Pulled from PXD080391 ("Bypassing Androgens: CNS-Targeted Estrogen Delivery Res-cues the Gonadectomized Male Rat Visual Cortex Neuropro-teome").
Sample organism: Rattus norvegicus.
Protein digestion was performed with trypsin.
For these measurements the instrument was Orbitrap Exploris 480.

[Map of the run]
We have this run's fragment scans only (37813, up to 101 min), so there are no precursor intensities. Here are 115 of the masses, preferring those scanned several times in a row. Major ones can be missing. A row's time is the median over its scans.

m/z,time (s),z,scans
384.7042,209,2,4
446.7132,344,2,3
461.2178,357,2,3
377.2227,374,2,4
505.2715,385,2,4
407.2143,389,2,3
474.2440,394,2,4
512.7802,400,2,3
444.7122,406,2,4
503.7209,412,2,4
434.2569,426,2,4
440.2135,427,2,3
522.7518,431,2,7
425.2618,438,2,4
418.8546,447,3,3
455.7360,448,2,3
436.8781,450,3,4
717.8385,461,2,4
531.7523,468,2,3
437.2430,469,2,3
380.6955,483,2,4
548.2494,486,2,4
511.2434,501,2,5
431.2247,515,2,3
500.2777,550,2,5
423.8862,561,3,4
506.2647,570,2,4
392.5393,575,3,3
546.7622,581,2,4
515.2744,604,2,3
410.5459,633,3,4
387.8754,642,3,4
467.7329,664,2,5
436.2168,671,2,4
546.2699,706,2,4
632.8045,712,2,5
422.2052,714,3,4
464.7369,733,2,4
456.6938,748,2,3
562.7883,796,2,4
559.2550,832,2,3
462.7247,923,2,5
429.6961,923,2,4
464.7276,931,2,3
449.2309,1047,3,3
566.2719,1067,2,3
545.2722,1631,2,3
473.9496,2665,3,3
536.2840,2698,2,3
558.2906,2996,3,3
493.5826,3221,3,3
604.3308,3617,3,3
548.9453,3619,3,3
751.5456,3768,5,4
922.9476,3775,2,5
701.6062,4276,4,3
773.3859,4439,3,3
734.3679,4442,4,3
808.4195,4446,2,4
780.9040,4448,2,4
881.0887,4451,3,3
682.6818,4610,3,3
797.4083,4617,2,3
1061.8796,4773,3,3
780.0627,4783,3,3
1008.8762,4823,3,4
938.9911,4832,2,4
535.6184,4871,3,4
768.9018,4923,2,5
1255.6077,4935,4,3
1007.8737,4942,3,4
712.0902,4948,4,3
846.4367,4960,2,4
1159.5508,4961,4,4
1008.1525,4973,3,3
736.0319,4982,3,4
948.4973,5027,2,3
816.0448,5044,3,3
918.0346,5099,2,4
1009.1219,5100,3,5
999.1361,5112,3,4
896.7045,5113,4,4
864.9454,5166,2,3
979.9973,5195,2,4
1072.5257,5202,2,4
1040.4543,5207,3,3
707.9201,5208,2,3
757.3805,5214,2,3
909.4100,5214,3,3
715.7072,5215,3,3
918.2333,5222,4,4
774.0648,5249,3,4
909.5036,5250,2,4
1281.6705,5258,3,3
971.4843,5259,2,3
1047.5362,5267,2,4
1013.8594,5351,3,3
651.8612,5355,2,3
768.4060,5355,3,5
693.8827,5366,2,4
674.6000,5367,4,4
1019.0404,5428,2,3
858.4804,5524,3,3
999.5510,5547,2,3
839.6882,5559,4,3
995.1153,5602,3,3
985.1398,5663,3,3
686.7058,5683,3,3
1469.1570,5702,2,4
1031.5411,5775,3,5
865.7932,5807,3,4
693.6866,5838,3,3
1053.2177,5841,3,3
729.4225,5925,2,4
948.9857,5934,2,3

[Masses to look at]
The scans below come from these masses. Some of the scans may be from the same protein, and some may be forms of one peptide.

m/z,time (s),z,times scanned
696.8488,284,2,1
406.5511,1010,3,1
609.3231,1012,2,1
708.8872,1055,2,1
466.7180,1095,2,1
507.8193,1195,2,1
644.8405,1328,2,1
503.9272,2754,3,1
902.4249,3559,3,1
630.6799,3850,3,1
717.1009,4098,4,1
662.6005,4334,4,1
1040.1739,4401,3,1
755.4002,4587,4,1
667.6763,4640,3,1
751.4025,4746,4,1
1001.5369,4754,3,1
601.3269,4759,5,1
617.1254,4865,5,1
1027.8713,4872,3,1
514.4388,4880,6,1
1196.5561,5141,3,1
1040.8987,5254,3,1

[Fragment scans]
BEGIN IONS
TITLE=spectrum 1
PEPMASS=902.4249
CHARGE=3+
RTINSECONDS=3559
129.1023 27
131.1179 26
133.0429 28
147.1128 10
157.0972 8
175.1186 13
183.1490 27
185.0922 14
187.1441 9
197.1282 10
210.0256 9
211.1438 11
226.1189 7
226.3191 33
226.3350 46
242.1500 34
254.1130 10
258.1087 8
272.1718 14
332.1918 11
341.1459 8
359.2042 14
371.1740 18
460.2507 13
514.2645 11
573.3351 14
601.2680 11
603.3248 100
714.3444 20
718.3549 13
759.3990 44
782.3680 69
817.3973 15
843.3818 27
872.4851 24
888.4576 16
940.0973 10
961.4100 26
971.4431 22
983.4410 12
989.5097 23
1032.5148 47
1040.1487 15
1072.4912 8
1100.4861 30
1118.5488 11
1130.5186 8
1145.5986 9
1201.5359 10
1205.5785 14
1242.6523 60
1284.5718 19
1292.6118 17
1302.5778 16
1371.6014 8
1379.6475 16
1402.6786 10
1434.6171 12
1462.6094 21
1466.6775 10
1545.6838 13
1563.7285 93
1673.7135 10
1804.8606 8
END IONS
Assignment: unidentified

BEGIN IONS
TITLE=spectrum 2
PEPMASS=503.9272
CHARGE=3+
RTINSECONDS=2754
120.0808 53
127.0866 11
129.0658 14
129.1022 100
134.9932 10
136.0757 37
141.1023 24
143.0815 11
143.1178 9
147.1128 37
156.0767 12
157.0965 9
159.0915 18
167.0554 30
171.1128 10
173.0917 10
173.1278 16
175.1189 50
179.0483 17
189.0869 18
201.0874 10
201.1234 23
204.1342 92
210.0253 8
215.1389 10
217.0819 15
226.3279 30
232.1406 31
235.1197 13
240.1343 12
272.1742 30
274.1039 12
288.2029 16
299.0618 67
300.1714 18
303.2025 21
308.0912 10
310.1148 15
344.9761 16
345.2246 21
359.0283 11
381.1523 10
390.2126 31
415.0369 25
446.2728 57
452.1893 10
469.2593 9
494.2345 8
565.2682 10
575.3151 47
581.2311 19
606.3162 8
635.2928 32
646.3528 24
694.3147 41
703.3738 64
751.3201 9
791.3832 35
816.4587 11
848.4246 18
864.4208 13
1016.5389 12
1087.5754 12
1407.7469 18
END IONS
Assignment: IGN(+0.98)HAAEIGAETIGR [95%]
Source protein: Alpha globin (Hba-a3, A0A9K3Y8D0)
Fragment annotation:
y7	703.37
y4	446.27
y1	175.12
y5	575.32
b7	694.31
y2	232.14
y6	646.35
y3	345.22
internal GN(+0.98)H	310.11
b9	864.42
y10	1016.54
y11	1087.58
y8	816.46
b2	171.11
b6	565.27
internal GN(+0.98)HA	381.15
a2	143.12
b5	494.23

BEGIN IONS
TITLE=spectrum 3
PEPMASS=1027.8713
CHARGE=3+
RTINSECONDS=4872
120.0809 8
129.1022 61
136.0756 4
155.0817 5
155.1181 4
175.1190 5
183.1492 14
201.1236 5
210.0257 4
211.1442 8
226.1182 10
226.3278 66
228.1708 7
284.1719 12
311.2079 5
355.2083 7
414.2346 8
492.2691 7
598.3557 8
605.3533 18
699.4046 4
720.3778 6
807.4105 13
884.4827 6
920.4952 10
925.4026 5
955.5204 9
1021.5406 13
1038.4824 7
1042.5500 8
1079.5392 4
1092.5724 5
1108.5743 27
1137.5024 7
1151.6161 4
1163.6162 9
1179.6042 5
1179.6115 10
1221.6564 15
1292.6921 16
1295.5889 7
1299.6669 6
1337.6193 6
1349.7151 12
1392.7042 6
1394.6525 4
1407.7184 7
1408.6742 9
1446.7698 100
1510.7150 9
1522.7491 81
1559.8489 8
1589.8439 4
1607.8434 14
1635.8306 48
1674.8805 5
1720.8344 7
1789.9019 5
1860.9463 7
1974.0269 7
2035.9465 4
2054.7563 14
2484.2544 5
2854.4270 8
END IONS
Assignment: KVADALTNAASHLDDLPGALSTLSDLHAHK [99%]
Source protein: Alpha globin (Hba-a3, A0A9K3Y8D0)
Fragment annotation:
y14	1446.77
b15	1522.75
y1-H2O	129.10
b16	1635.83
y10	1108.57
y5	605.35
b13	1292.69
y11	1221.66
a16	1607.84
y9	1021.54
y7	807.41
y2	284.17
y13	1349.72
y8	920.50
internal PGA	226.12
b12	1179.61
b10	955.52
y28	2854.43
b4	414.23
b2-NH3	211.14
b6	598.36
b11	1042.55
y15	1559.85
y3	355.21
b20	1974.03
b19	1860.95
b14	1407.72
b2	228.17
y4	492.27
b9	884.48
y6	720.38
y16	1674.88
b18	1789.90
y24	2484.25
internal PG	155.08
internal LS	201.12
b7	699.40
a12	1151.62

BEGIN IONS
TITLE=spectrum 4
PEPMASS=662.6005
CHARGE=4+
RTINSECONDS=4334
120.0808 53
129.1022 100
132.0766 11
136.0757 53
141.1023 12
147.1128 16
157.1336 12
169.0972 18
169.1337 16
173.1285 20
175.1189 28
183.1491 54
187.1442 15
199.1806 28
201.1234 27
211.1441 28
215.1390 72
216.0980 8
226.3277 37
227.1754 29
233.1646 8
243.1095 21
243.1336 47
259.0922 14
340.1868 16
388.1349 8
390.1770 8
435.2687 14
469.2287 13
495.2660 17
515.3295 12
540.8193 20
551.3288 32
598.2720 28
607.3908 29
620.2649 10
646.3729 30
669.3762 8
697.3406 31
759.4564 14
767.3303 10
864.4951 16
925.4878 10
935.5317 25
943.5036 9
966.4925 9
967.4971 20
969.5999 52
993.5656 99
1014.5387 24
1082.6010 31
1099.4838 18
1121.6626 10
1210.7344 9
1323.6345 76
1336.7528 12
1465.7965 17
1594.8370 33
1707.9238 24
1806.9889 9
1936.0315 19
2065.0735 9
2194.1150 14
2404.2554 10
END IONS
Assignment: LEPLEEEVIEENTKPHIMLVQR selected as M+1 [99%]
Source protein: N-terminal EF-hand calcium-binding protein 1 (Necab1, Q9ESB5)
Fragment annotation:
y8	993.57
a2	215.14
b2	243.13
y13	1594.84
internal PLEEEV	697.34
y5	646.37
y1	175.12
internal PLEEE	598.27
y14	1707.92
y16	1936.03
y12	1465.80
b3	340.19
y6	759.46
y18	2194.12
internal EPLE	469.23
y4	515.33
y11	1336.75
y20	2404.26
y9	1121.66
y15	1806.99
y17	2065.07
internal EEE	388.13

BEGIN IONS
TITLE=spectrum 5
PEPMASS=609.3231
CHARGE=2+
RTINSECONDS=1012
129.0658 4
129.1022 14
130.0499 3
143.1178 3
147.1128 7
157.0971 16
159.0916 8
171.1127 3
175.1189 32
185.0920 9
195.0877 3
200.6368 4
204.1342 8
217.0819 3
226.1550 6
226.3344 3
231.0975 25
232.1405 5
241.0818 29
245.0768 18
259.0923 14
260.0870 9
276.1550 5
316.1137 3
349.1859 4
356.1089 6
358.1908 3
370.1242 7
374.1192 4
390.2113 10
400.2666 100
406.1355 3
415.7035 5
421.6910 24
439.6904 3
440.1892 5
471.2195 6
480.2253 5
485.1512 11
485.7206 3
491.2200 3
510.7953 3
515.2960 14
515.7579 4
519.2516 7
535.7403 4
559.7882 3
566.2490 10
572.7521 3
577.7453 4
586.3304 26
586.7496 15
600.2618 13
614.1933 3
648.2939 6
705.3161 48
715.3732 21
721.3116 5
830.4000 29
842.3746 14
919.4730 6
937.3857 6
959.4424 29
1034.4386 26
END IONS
Assignment: VAQADSKIEEK [90%]
Source protein: RALBP1 associated Eps domain containing 1 (Reps1, A0ABK0LDV5)
Fragment annotation:
y1-H2O	129.10
y1	147.11
y8	919.47
y2	276.16
y9-NH3(2+)	515.76
a2	143.12
y10(2+)	559.79
b2	171.11

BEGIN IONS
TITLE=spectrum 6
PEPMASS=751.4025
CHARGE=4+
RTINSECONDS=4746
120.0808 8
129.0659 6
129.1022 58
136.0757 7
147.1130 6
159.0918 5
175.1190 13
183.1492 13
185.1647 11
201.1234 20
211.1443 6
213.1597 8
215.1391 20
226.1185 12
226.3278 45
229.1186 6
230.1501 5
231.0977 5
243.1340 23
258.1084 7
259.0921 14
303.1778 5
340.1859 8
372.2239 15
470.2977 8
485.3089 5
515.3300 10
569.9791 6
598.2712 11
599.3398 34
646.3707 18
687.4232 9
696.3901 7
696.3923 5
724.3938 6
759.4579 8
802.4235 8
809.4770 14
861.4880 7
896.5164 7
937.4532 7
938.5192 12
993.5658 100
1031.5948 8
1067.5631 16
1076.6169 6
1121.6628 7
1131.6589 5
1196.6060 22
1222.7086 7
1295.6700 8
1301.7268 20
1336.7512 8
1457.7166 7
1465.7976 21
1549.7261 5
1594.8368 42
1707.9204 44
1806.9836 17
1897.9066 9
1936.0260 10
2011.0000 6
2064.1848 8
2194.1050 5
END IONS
Assignment: DLKLEPLEEEVIEENTKPHIMLVQR [99%]
Source protein: N-terminal EF-hand calcium-binding protein 1 (Necab1, Q9ESB5)
Fragment annotation:
y8	993.57
y14	1707.92
y13	1594.84
b5	599.34
internal LE	243.13
b10	1196.61
y12	1465.80
a2	201.12
internal LE-CO	215.14
y5	646.37
y15	1806.98
b9	1067.56
internal EE	259.09
b7	809.48
y1	175.12
internal PL-CO	183.15
b8	938.52
internal VI-CO	185.16
internal PLEEE	598.27
y4	515.33
y16	1936.03
b11	1295.67
y11	1336.75
b3-NH3	340.19
y6	759.46
b4	470.30
internal VI	213.16
y9	1121.66
y7	896.52
y10	1222.71
y12-H2O(2+)	724.39
internal PL	211.14
y14(3+)	569.98
b2	229.12
y2	303.18
b6	696.39
y18	2194.11
internal EE-CO	231.10
internal TK	230.15

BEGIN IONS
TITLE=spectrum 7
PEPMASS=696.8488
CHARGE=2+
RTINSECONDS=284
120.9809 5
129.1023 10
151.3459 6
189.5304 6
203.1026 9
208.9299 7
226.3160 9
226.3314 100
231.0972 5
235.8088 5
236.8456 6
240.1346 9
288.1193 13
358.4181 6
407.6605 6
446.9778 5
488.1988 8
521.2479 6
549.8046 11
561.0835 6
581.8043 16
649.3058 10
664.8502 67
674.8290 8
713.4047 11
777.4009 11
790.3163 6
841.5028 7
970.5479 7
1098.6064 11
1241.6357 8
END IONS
Assignment: TEGAEKKQQM(+15.99)AR [99%]
Source protein: 14-3-3 protein zeta/delta (Ywhaz, P63102)
Fragment annotation:
precursor-CH4SO(2+)	664.85
y10(2+)	581.80
b3	288.12
y6	777.40
y10-CH4SO(2+)	549.80
y6-CH4SO	713.40
y10-CH4SO	1098.61
y5	649.31
a2	203.10
b5	488.20
y8-CH4SO	970.55
y7-CH4SO	841.50
y4	521.25
b2	231.10

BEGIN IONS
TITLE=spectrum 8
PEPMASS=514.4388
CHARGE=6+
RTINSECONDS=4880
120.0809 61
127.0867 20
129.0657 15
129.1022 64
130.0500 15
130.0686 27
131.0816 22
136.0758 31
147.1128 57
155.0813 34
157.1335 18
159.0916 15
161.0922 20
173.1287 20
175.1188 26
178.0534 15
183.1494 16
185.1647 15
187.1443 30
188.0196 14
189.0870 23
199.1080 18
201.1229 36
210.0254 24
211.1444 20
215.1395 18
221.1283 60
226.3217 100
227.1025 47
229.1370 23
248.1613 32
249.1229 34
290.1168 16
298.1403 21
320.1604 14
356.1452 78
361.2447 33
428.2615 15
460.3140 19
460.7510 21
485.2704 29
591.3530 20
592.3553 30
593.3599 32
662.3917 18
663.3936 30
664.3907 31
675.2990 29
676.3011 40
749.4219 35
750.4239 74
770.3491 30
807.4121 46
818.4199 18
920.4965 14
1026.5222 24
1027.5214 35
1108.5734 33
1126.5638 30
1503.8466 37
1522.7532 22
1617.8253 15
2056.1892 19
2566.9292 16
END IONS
The same neutral mass as scan 3, in a different charge state and at about the same time. Shared peaks include scan 3's b15, y7, y8 and y10.
Assignment: KVADALTNAASHLDDLPGALSTLSDLHAHK [60%]; else none of these [40%]
Source protein: Alpha globin (Hba-a3, A0A9K3Y8D0), if the peptide is right
Fragment annotation:
y1-H2O	129.10
y1	147.11
y7	807.41
y10	1108.57
y22-NH3(2+)	1126.56
b5	485.27
b15	1522.75
y8(2+)	460.75
b2-NH3	211.14
b4-NH3(2+)	199.11
b16(2+)	818.42
b16-H2O	1617.83
y8	920.50
Likely co-fragmented peptide: TFAPEEISAMVLTK (3+), giving y2 248.16, b2 249.12, b3 320.16, y3 361.24, y4 460.31, y5 591.35, y6 662.39, b6 675.30, y7 749.42

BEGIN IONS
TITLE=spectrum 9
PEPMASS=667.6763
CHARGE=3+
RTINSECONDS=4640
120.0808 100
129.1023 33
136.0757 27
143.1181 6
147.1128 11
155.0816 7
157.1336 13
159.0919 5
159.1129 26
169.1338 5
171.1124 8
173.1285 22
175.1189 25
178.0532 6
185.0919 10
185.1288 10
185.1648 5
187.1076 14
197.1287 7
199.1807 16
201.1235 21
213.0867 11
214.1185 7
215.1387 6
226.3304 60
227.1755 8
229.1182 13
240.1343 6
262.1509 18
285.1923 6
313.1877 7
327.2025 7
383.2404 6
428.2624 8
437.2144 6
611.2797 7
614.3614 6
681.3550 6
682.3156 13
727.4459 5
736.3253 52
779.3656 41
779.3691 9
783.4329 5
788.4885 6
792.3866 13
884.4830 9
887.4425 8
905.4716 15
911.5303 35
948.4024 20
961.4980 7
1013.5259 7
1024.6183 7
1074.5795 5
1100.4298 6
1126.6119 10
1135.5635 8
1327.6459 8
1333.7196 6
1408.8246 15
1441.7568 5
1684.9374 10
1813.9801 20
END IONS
Assignment: VEGPSEYILETTDALHVK [90%]
Source protein: SH2B adapter protein 1 (Sh2b1, Q62985)
Fragment annotation:
y1-H2O	129.10
immonium Y	136.08
a2	201.12
b2	229.12
y1	147.11
y10	1126.61
y8	884.48
y9	1013.53
y3	383.24
y7	783.43
Likely co-fragmented peptide: SVEFEPVRDTLLSVPGVR (3+), giving y1 175.12, b2 187.11, y4 428.26, y6 614.36, y7 727.45, y13 1408.82, y15 1684.94, y16 1813.98

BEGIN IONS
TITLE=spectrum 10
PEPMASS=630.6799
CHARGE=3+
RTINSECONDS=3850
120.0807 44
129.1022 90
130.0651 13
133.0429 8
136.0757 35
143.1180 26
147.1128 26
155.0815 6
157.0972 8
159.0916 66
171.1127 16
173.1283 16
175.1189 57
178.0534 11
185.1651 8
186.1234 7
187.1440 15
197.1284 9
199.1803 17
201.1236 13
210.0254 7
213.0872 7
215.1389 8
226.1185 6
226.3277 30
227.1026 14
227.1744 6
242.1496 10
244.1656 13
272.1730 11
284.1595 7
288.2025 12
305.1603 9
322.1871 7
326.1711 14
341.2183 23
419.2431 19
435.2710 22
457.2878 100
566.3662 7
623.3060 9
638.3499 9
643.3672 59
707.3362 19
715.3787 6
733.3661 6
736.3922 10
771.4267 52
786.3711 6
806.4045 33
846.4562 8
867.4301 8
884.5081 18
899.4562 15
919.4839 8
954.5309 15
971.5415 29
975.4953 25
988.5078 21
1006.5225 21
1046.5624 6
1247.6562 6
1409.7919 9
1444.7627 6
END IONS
Assignment: (-17.03)-QGPSKPEVLSIQWPGKR [99%]
Source protein: N-terminal EF-hand calcium-binding protein 1 (Necab1, Q9ESB5)
Fragment annotation:
y4	457.29
immonium W	159.09
y5	643.37
y1	175.12
y6	771.43
b8	806.40
y8	971.54
b10	1006.52
b10-H2O	988.51
b7	707.34
y7	884.51
internal LS-CO	173.13
internal PE	227.10
internal PEV	326.17
internal LS	201.12
internal IQ	242.15
internal PSKPEV	638.35
y12	1409.79
b9	919.48
internal GK	186.12
y5(2+)	322.19
internal GP	155.08
b12	1247.66
Likely co-fragmented peptide: AGKPVIC(+57.02)ATQMLESM(+15.99)IK (3+), giving y1 147.11, b6 566.37, y5 623.31, y6 736.39, y7 867.43

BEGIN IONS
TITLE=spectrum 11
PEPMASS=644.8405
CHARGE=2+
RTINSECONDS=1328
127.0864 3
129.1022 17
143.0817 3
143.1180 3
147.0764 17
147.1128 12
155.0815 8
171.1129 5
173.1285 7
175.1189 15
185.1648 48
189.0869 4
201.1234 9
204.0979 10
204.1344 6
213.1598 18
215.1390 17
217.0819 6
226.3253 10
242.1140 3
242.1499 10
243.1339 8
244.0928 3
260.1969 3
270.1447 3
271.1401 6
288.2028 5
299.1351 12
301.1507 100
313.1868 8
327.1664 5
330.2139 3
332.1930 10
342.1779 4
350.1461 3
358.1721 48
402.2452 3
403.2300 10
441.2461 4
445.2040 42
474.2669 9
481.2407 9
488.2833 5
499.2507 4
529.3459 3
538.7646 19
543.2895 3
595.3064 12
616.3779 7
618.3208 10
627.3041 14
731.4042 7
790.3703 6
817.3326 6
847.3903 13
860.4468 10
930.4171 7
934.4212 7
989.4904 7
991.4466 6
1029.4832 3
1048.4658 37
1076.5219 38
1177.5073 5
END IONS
Assignment: VLSEEDKNNIK [99%]
Source protein: Alpha globin (Hba-a3, A0A9K3Y8D0)
Fragment annotation:
a2	185.16
internal DKN	358.17
y9	1076.52
y9(2+)	538.76
b2	213.16
y1-H2O	129.10
y10(2+)	595.31
y1	147.11
y7	860.45
y6	731.40
y5	616.38
y8	989.49
y4	488.28
internal NNI	342.18
y2	260.20
b9	1029.48

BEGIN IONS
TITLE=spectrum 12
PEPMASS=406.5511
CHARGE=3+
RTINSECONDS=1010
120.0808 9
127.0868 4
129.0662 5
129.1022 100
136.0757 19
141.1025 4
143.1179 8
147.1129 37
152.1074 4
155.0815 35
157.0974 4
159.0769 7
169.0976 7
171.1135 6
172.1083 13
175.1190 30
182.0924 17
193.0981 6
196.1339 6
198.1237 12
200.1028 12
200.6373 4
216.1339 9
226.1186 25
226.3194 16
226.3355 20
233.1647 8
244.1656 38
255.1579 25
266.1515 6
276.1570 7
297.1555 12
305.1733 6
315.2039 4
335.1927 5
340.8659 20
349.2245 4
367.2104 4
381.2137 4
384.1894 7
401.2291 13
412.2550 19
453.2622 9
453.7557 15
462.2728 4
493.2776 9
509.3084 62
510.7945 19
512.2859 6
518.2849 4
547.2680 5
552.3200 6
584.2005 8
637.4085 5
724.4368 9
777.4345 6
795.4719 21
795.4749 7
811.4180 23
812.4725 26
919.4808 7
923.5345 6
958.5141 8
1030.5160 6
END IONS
Same neutral mass as scan 5, in a different charge state and at about the same time. Shared peaks include that scan's b2, y1, y2 and y8.
Assignment: VAQADSKIEEK [90%]
Source protein: RALBP1 associated Eps domain containing 1 (Reps1, A0ABK0LDV5)
Fragment annotation:
y1-H2O	129.10
y1	147.11
a2	143.12
y2	276.16
y8	919.48
b2	171.11
y9-NH3	1030.52
y4	518.28
y6(2+)	367.21

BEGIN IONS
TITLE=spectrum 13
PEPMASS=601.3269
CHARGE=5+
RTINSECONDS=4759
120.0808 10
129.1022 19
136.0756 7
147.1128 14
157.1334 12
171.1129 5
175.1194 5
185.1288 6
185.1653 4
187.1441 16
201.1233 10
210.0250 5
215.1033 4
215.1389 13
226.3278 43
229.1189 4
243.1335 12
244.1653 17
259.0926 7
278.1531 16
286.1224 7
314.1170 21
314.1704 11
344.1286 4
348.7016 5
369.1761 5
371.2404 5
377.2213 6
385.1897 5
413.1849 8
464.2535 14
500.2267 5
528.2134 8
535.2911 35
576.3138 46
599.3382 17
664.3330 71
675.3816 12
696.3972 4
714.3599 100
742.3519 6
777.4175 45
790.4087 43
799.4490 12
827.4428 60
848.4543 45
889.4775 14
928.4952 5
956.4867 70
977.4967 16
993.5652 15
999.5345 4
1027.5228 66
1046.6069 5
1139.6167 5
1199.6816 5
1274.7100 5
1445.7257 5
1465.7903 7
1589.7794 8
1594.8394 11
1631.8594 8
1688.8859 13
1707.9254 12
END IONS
Same neutral mass as scan 6, in a different charge state and at about the same time. Recurring here: scan 6's b2, b5, b6, y1, y8, y12, y13 and y14.
Assignment: DLKLEPLEEEVIEENTKPHIMLVQR [90%]
Source protein: N-terminal EF-hand calcium-binding protein 1 (Necab1, Q9ESB5)
Fragment annotation:
b5	599.34
y8	993.57
y14	1707.93
y13	1594.84
a2	201.12
y12	1465.79
b6(2+)	348.70
y1	175.12
b2	229.12
b6	696.40
Likely co-fragmented peptide: TIRPMDIEAIEASVMK (3+), giving y1 147.11, b2 215.14, y2 278.15, b3 371.24, y3 377.22, y4 464.25, y5 535.29, y6 664.33, b6 714.36, y7 777.42, b7 827.44, y8 848.45, b8 956.49, y9 977.50, b9 1027.52

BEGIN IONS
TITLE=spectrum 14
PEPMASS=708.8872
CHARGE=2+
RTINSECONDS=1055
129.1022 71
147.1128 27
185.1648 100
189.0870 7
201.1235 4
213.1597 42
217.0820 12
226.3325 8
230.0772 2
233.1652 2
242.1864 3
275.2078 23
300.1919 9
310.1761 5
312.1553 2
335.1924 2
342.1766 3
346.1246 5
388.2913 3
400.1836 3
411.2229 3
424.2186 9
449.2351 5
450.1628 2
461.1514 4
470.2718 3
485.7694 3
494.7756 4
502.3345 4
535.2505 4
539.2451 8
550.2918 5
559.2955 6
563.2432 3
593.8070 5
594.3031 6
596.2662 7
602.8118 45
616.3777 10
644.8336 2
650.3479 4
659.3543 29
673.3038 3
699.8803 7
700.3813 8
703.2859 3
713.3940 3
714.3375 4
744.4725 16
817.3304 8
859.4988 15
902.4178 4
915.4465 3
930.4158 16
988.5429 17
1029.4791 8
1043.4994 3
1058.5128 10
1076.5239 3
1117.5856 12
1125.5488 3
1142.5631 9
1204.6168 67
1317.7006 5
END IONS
Compared with scan 11, the neutral mass is about 128.09 Da heavier. Recurring here: scan 11's b2, b9 and y1. Shifted by that mass: that scan's y2 to 388.29 (y3 here), y4 to 616.38 (y5 here), y5 to 744.47 (y6 here), y6 to 859.50 (y7 here), y7 to 988.54 (y8 here).
Assignment: VLSEEDKNNIKK [99%]
Source protein: Alpha globin (Hba-a3, A0A9K3Y8D0)
Fragment annotation:
a2	185.16
y1-H2O	129.10
y10	1204.62
y10(2+)	602.81
b2	213.16
y11(2+)	659.35
y1	147.11
y2	275.21
y8	988.54
y6	744.47
y7	859.50
internal SE	217.08
y9	1117.59
y5	616.38
b3	300.19
b10	1142.56
precursor-NH3(2+)	700.38
b9	1029.48
precursor-H2O(2+)	699.88
internal SE-CO	189.09
y10-NH3(2+)	594.30
y9(2+)	559.30
internal SEE	346.12
y9-H2O(2+)	550.29
y11	1317.70
y10-H2O(2+)	593.81
y11-H2O(2+)	650.35
y4	502.33
internal LS	201.12
y8(2+)	494.78
internal SEED	461.15
internal NNI	342.18
b8	915.45
b4-H2O	411.22
y3	388.29
b6	673.30
y8-H2O(2+)	485.77
b10-NH3	1125.55
internal IK	242.19
internal KNNI	470.27

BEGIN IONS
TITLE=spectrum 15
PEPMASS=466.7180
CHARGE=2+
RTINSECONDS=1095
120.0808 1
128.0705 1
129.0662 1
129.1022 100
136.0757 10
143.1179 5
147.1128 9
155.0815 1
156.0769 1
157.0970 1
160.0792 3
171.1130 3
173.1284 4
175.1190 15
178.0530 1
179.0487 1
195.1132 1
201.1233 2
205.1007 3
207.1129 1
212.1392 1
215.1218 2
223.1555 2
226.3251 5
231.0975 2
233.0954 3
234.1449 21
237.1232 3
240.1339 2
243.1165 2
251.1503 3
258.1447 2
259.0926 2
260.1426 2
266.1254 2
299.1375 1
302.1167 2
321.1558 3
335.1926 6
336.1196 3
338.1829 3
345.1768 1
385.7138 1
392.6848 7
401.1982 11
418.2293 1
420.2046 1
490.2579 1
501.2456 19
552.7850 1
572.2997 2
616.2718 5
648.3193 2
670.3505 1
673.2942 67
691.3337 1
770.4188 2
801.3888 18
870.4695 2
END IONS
Assignment: MKGDYYR [99%]
Source protein: 14-3-3 protein zeta/delta (Ywhaz, P63102) (or a close relative)
Fragment annotation:
y5	673.29
y3	501.25
y6	801.39
y1	175.12
y6(2+)	401.20
immonium Y	136.08
y6-NH3(2+)	392.68
y4	616.27
y2-NH3	321.16
y2	338.18
internal GDY	336.12
b2-NH3	243.12
b2	260.14

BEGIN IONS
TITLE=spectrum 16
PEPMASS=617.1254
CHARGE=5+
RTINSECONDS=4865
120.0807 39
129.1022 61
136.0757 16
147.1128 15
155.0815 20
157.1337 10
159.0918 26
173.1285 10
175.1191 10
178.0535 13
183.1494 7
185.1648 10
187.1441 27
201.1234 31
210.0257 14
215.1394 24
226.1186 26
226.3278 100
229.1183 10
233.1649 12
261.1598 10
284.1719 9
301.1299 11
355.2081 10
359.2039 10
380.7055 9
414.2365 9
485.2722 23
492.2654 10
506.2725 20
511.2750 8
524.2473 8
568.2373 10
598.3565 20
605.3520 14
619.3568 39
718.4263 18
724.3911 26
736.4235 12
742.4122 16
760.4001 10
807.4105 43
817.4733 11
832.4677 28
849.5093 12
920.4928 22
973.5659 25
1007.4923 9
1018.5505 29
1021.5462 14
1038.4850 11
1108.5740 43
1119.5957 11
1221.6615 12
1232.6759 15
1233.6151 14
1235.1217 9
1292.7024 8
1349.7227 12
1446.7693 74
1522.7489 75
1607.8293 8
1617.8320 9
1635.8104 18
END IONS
The same neutral mass as scan 3, in a different charge state and at about the same time. Recurring here: scan 3's y5, y7, y8, y9, y10, y11, y13 and y14.
Assignment: KVADALTNAASHLDDLPGALSTLSDLHAHK [99%]
Source protein: Alpha globin (Hba-a3, A0A9K3Y8D0)
Fragment annotation:
b15	1522.75
y14	1446.77
y1-H2O	129.10
y7	807.41
y10	1108.57
internal PGA	226.12
b5	485.27
y8	920.49
b6	598.36
y1	147.11
y9	1021.55
y5	605.35
y24-H2O(2+)	1233.62
y11	1221.66
y13	1349.72
y4	492.27
y3	355.21
y2	284.17
b4	414.24
b16-H2O	1617.83
y9(2+)	511.28
b13	1292.70

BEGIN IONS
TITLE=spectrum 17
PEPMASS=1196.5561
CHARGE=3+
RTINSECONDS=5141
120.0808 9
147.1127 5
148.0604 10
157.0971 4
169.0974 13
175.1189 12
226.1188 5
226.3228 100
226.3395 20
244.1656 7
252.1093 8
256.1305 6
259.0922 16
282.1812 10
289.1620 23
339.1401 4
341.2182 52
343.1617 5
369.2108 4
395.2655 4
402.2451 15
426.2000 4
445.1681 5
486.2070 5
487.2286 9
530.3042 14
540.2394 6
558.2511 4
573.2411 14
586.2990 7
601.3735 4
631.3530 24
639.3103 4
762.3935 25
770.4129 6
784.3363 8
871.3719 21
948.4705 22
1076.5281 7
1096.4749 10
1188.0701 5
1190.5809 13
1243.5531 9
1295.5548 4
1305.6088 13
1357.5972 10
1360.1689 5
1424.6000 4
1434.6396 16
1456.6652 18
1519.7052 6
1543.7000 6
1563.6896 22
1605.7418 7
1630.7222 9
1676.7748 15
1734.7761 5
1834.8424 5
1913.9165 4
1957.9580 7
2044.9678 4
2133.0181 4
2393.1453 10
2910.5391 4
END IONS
Assignment: HNSFSPNSPQFNVSSPALLEEDNQWMTQINR [99%]
Source protein: N-terminal EF-hand calcium-binding protein 1 (Necab1, Q9ESB5)
Fragment annotation:
y6	762.39
y5	631.35
y2	289.16
y12	1563.69
y7	948.47
b8	871.37
b13	1456.67
y11	1434.64
internal EE	259.09
y3	402.25
y13	1676.77
y4	530.30
b5	573.24
y9	1190.58
internal PA	169.10
y10	1305.61
y1	175.12
b10	1096.47
b12	1357.60
internal PAL	282.18
b11	1243.55
internal PQFN	487.23
b15	1630.72
immonium F	120.08
b2	252.11
b7	784.34
y8	1076.53
internal PQFNV	586.30
y16	1957.96
b14	1543.70
internal SPA	256.13
b10-NH3(2+)	540.24
b4	486.21
internal SSPA	343.16
internal PQ	226.12
internal PALL	395.27
y17	2044.97
internal SPAL	369.21
b3	339.14

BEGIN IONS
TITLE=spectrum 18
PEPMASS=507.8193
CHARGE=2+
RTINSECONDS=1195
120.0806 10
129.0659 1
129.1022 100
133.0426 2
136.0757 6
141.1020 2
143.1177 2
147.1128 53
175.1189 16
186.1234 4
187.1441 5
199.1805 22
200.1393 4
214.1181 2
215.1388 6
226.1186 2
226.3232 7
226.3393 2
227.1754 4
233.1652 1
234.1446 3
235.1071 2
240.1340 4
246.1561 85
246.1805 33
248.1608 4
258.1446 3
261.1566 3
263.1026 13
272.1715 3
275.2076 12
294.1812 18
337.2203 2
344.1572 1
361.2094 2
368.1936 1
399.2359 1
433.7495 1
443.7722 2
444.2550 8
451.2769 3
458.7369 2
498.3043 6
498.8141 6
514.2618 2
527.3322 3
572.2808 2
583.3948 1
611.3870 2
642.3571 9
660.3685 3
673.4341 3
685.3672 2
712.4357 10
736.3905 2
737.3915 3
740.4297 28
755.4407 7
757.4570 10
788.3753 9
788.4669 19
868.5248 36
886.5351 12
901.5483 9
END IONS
Assignment: LIDRLEKK [99%]
Source protein: N-terminal EF-hand calcium-binding protein 1 (Necab1, Q9ESB5)
Fragment annotation:
y1-H2O	129.10
y1	147.11
b7	868.52
b6	740.43
a2	199.18
y6	788.47
y2	275.21
a6	712.44
y7	901.55
precursor-H2O(2+)	498.81
b4	498.30
b2	227.18
y7(2+)	451.28
y5	673.43
internal RLEK	527.33
b5	611.39
y5(2+)	337.22
internal DRLE	514.26
a5	583.39
internal RLE	399.24

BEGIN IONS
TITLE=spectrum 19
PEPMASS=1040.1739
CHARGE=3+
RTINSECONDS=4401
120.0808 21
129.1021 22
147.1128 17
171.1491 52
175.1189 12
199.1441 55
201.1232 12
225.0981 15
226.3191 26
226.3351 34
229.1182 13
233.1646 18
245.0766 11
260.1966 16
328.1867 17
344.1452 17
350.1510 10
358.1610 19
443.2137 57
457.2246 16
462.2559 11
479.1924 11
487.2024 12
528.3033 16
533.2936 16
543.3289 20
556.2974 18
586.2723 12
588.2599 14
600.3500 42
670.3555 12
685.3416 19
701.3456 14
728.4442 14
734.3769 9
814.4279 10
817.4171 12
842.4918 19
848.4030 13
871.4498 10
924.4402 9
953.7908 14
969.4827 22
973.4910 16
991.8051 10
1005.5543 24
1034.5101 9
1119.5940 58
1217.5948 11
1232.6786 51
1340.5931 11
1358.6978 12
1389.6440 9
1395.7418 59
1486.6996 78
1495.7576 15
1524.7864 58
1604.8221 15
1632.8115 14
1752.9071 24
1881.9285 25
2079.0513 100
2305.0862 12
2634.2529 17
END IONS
Assignment: FLSHC(+57.02)LLVTLASH(+15.99)HPGDFTPAMHASLDK [50%]; else FLSHC(+57.02)LLVTLASHH(+15.99)PGDFTPAMHASLDK [30%]; else FLSH(+15.99)C(+57.02)LLVTLASHHPGDFTPAMHASLDK [5%]
The fragments leave the site open.
Source protein: Alpha globin (Hba-a3, A0A9K3Y8D0)
Fragment annotation (top candidate):
y14	1486.70
y9	969.48
y1-H2O	129.10
immonium F	120.08
a2	233.16
y1	147.11
y5	533.29
b13	1495.76
y6	670.36
y11	1217.59
y4	462.26
b7	871.45
y13	1389.64
precursor-NH3(3+)	1034.51
Likely co-fragmented peptide: VVEDIEYLNYNKGPWLK (2+), giving b2 199.14, y2 260.20, b3 328.19, b4 443.21, y4 543.33, b5 556.30, y5 600.35, b6 685.34, y6 728.44, y7 842.49, b7 848.40, y8 1005.55, y9 1119.59, y10 1232.68, y11 1395.74, y12 1524.79, y15 1881.93

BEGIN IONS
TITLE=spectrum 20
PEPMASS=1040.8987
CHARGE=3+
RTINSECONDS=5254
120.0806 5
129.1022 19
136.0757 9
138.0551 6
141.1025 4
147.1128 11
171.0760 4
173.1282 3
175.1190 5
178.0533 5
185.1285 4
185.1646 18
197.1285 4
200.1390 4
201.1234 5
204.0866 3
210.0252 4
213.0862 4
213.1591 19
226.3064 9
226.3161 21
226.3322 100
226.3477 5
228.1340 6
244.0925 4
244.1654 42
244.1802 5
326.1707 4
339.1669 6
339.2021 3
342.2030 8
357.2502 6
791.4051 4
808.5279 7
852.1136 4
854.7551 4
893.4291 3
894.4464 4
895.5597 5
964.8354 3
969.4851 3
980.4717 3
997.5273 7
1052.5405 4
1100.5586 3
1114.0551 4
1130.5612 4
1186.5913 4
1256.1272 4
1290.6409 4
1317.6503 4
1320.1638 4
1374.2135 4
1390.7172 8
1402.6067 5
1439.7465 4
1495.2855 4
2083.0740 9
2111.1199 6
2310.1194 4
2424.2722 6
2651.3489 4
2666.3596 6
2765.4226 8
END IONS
Assignment: VIELDQYLDKEHYTLIDHSPVAAILPK [90%]
Source protein: Ectonucleotide pyrophosphatase/phosphodiesterase family member 5 (Enpp5, P84039)
Fragment annotation:
y2	244.17
y1-H2O	129.10
b2	213.16
a2	185.16
y1	147.11
immonium Y	136.08
b3	342.20
y8	808.53
y23	2666.36
y3	357.25
y9	895.56
b22(2+)	1290.64
b24-NH3(2+)	1374.21
b23-NH3(2+)	1317.65
b23	2651.35
internal PVAA	339.20

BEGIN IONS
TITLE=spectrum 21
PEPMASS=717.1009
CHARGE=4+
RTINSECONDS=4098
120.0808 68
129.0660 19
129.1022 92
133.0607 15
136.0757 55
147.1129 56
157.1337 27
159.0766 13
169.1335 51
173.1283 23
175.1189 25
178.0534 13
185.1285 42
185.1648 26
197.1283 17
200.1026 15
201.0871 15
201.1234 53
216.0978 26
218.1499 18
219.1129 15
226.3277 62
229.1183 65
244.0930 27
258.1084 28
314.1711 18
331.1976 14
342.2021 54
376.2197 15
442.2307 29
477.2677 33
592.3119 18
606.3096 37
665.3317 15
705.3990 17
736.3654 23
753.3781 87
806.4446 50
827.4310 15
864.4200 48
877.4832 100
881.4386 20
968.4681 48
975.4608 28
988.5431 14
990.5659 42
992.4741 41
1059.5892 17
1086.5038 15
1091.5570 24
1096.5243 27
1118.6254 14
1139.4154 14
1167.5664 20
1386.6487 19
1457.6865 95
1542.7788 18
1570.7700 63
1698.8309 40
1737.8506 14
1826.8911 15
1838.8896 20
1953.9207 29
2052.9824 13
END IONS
Assignment: DQKLSELDDRADALQAGASQFETSAAK [99%]
Source protein: Vesicle-associated membrane protein 2 (Vamp2, P63045) (or a close relative)
Fragment annotation:
b13	1457.69
y1-H2O	129.10
y7	753.38
immonium F	120.08
internal LD	229.12
b14	1570.77
y1	147.11
y2-NH3	201.12
y9	968.47
internal AL	185.13
b15	1698.83
y6	606.31
y5	477.27
internal ADA	258.11
internal AL-CO	157.13
b2	244.09
y11	1096.52
a2	216.10
y8	881.44
y12	1167.57
internal AG	129.07
b12	1386.65
y2	218.15
a14	1542.78
internal QA	200.10
b17	1826.89
y4	376.22
internal AS	159.08

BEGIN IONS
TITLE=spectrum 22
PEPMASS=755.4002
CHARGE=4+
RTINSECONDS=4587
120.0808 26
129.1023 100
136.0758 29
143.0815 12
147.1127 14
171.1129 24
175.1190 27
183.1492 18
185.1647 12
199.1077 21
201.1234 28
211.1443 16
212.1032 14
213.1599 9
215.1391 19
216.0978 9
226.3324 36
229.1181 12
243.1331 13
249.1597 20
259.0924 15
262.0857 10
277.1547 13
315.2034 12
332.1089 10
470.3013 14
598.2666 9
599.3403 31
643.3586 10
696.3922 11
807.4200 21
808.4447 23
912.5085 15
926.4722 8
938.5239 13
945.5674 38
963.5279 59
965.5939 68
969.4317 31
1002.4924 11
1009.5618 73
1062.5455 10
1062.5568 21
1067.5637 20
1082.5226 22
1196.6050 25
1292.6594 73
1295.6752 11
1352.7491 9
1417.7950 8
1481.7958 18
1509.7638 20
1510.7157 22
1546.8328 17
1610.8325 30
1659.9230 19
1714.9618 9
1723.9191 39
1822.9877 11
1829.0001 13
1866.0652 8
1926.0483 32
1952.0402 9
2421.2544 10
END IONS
Relative to scan 13, this peptide measures about 15.97 Da heavier. Shared peaks include scan 13's b2, b5, b6 and y1. Shifted by that mass: that scan's y8 to 1009.56, y12 to 1481.80, y13 to 1610.83, y14 to 1723.92.
Assignment: DLKLEPLEEEVIEENTKPHIM(+15.99)LVQR [99%]
Source protein: N-terminal EF-hand calcium-binding protein 1 (Necab1, Q9ESB5)
Fragment annotation:
y8	1009.56
y14	1723.92
y8-CH4SO	945.57
b5	599.34
y13	1610.83
a2	201.12
y1	175.12
b10	1196.61
y20(3+)	807.42
b9	1067.56
y14-CH4SO	1659.92
y12	1481.80
y13-CH4SO	1546.83
y7	912.51
b4	470.30
b8	938.52
b2	229.12
b11	1295.68
y15	1822.99
b6	696.39
y11	1352.75
y16	1952.04
y12-CH4SO	1417.80

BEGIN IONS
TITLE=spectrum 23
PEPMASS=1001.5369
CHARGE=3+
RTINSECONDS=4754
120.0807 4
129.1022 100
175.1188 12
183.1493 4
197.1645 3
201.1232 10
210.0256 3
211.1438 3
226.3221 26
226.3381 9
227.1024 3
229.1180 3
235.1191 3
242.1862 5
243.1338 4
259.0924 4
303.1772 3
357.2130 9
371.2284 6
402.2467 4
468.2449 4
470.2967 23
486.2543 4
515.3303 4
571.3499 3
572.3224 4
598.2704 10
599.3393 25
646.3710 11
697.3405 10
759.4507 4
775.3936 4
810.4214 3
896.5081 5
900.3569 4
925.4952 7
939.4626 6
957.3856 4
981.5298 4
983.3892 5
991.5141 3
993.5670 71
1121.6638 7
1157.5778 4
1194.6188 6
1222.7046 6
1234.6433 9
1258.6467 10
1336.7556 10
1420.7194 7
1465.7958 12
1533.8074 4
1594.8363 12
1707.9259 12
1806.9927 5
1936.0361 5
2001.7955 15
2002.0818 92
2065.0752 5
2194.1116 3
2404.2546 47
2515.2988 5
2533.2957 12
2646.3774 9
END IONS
The same neutral mass as scan 6, in a different charge state and at about the same time. Recurring here: that scan's y10, y11, y12, y13, y14, y15, y16 and y18.
Assignment: DLKLEPLEEEVIEENTKPHIMLVQR [99%]
Source protein: N-terminal EF-hand calcium-binding protein 1 (Necab1, Q9ESB5)
Fragment annotation:
y8	993.57
y20	2404.25
b5	599.34
b4	470.30
y14	1707.93
y12	1465.80
y21	2533.30
y1	175.12
y13	1594.84
y5	646.37
y21-NH3(2+)	1258.65
internal PLEEEV	697.34
y11	1336.76
internal PLEEE	598.27
a2	201.12
b3	357.21
y22	2646.38
y23(3+)	925.50
y9	1121.66
internal KLE	371.23
y10	1222.70
y15	1806.99
y21-H2O	2515.30
y17	2065.08
y7	896.51
y16	1936.04
internal LK	242.19
y6	759.45
internal LE	243.13
internal PL-CO	183.15
y3	402.25
y4	515.33
internal EE	259.09
y2	303.18
y18	2194.11
b2	229.12
internal EP	227.10
internal PL	211.14
internal PH	235.12

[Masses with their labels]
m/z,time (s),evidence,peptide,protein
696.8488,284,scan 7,TEGAEKKQQM(+15.99)AR,Ywhaz
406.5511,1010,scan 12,VAQADSKIEEK,Reps1
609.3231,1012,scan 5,VAQADSKIEEK,Reps1
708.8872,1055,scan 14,VLSEEDKNNIKK,Hba-a3
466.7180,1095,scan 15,MKGDYYR,Ywhaz (or a close relative)
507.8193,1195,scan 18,LIDRLEKK,Necab1
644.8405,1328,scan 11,VLSEEDKNNIK,Hba-a3
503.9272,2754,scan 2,IGN(+0.98)HAAEIGAETIGR,Hba-a3
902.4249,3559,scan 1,unlabelled,-
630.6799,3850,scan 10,(-17.03)-QGPSKPEVLSIQWPGKR,Necab1
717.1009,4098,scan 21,DQKLSELDDRADALQAGASQFETSAAK,Vamp2 (or a close relative)
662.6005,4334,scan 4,LEPLEEEVIEENTKPHIMLVQR selected as M+1,Necab1
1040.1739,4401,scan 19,FLSHC(+57.02)LLVTLASH(+15.99)HPGDFTPAMHASLDK (site uncertain),Hba-a3
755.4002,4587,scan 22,DLKLEPLEEEVIEENTKPHIM(+15.99)LVQR,Necab1
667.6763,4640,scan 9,VEGPSEYILETTDALHVK,Sh2b1
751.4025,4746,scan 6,DLKLEPLEEEVIEENTKPHIMLVQR,Necab1
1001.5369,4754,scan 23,DLKLEPLEEEVIEENTKPHIMLVQR,Necab1
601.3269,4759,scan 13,DLKLEPLEEEVIEENTKPHIMLVQR,Necab1
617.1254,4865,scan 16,KVADALTNAASHLDDLPGALSTLSDLHAHK,Hba-a3
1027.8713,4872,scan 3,KVADALTNAASHLDDLPGALSTLSDLHAHK,Hba-a3
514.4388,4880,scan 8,KVADALTNAASHLDDLPGALSTLSDLHAHK (uncertain),"Hba-a3, if the peptide is right"
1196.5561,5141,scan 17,HNSFSPNSPQFNVSSPALLEEDNQWMTQINR,Necab1
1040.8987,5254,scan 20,VIELDQYLDKEHYTLIDHSPVAAILPK,Enpp5

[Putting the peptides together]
- Scans 2, 3, 11, 14, 16 and 19: 5 peptides of Alpha globin (Hba-a3, A0A9K3Y8D0). These scans cover residues 2-13, 18-32, 62-91 and 101-128 of its 142 residues. Scan 8 may belong here too.
- Scans 4, 6, 10, 13, 17, 18, 22 and 23: 5 peptides of N-terminal EF-hand calcium-binding protein 1 (Necab1, Q9ESB5). These scans cover residues 166-182, 190-220 and 224-256 of its 352 residues.
- Scans 7 and 15: 2 peptides of 14-3-3 protein zeta/delta (Ywhaz, P63102). These scans cover residues 69-80 and 121-127 of its 245 residues. 1 of the peptides could also come from a close relative.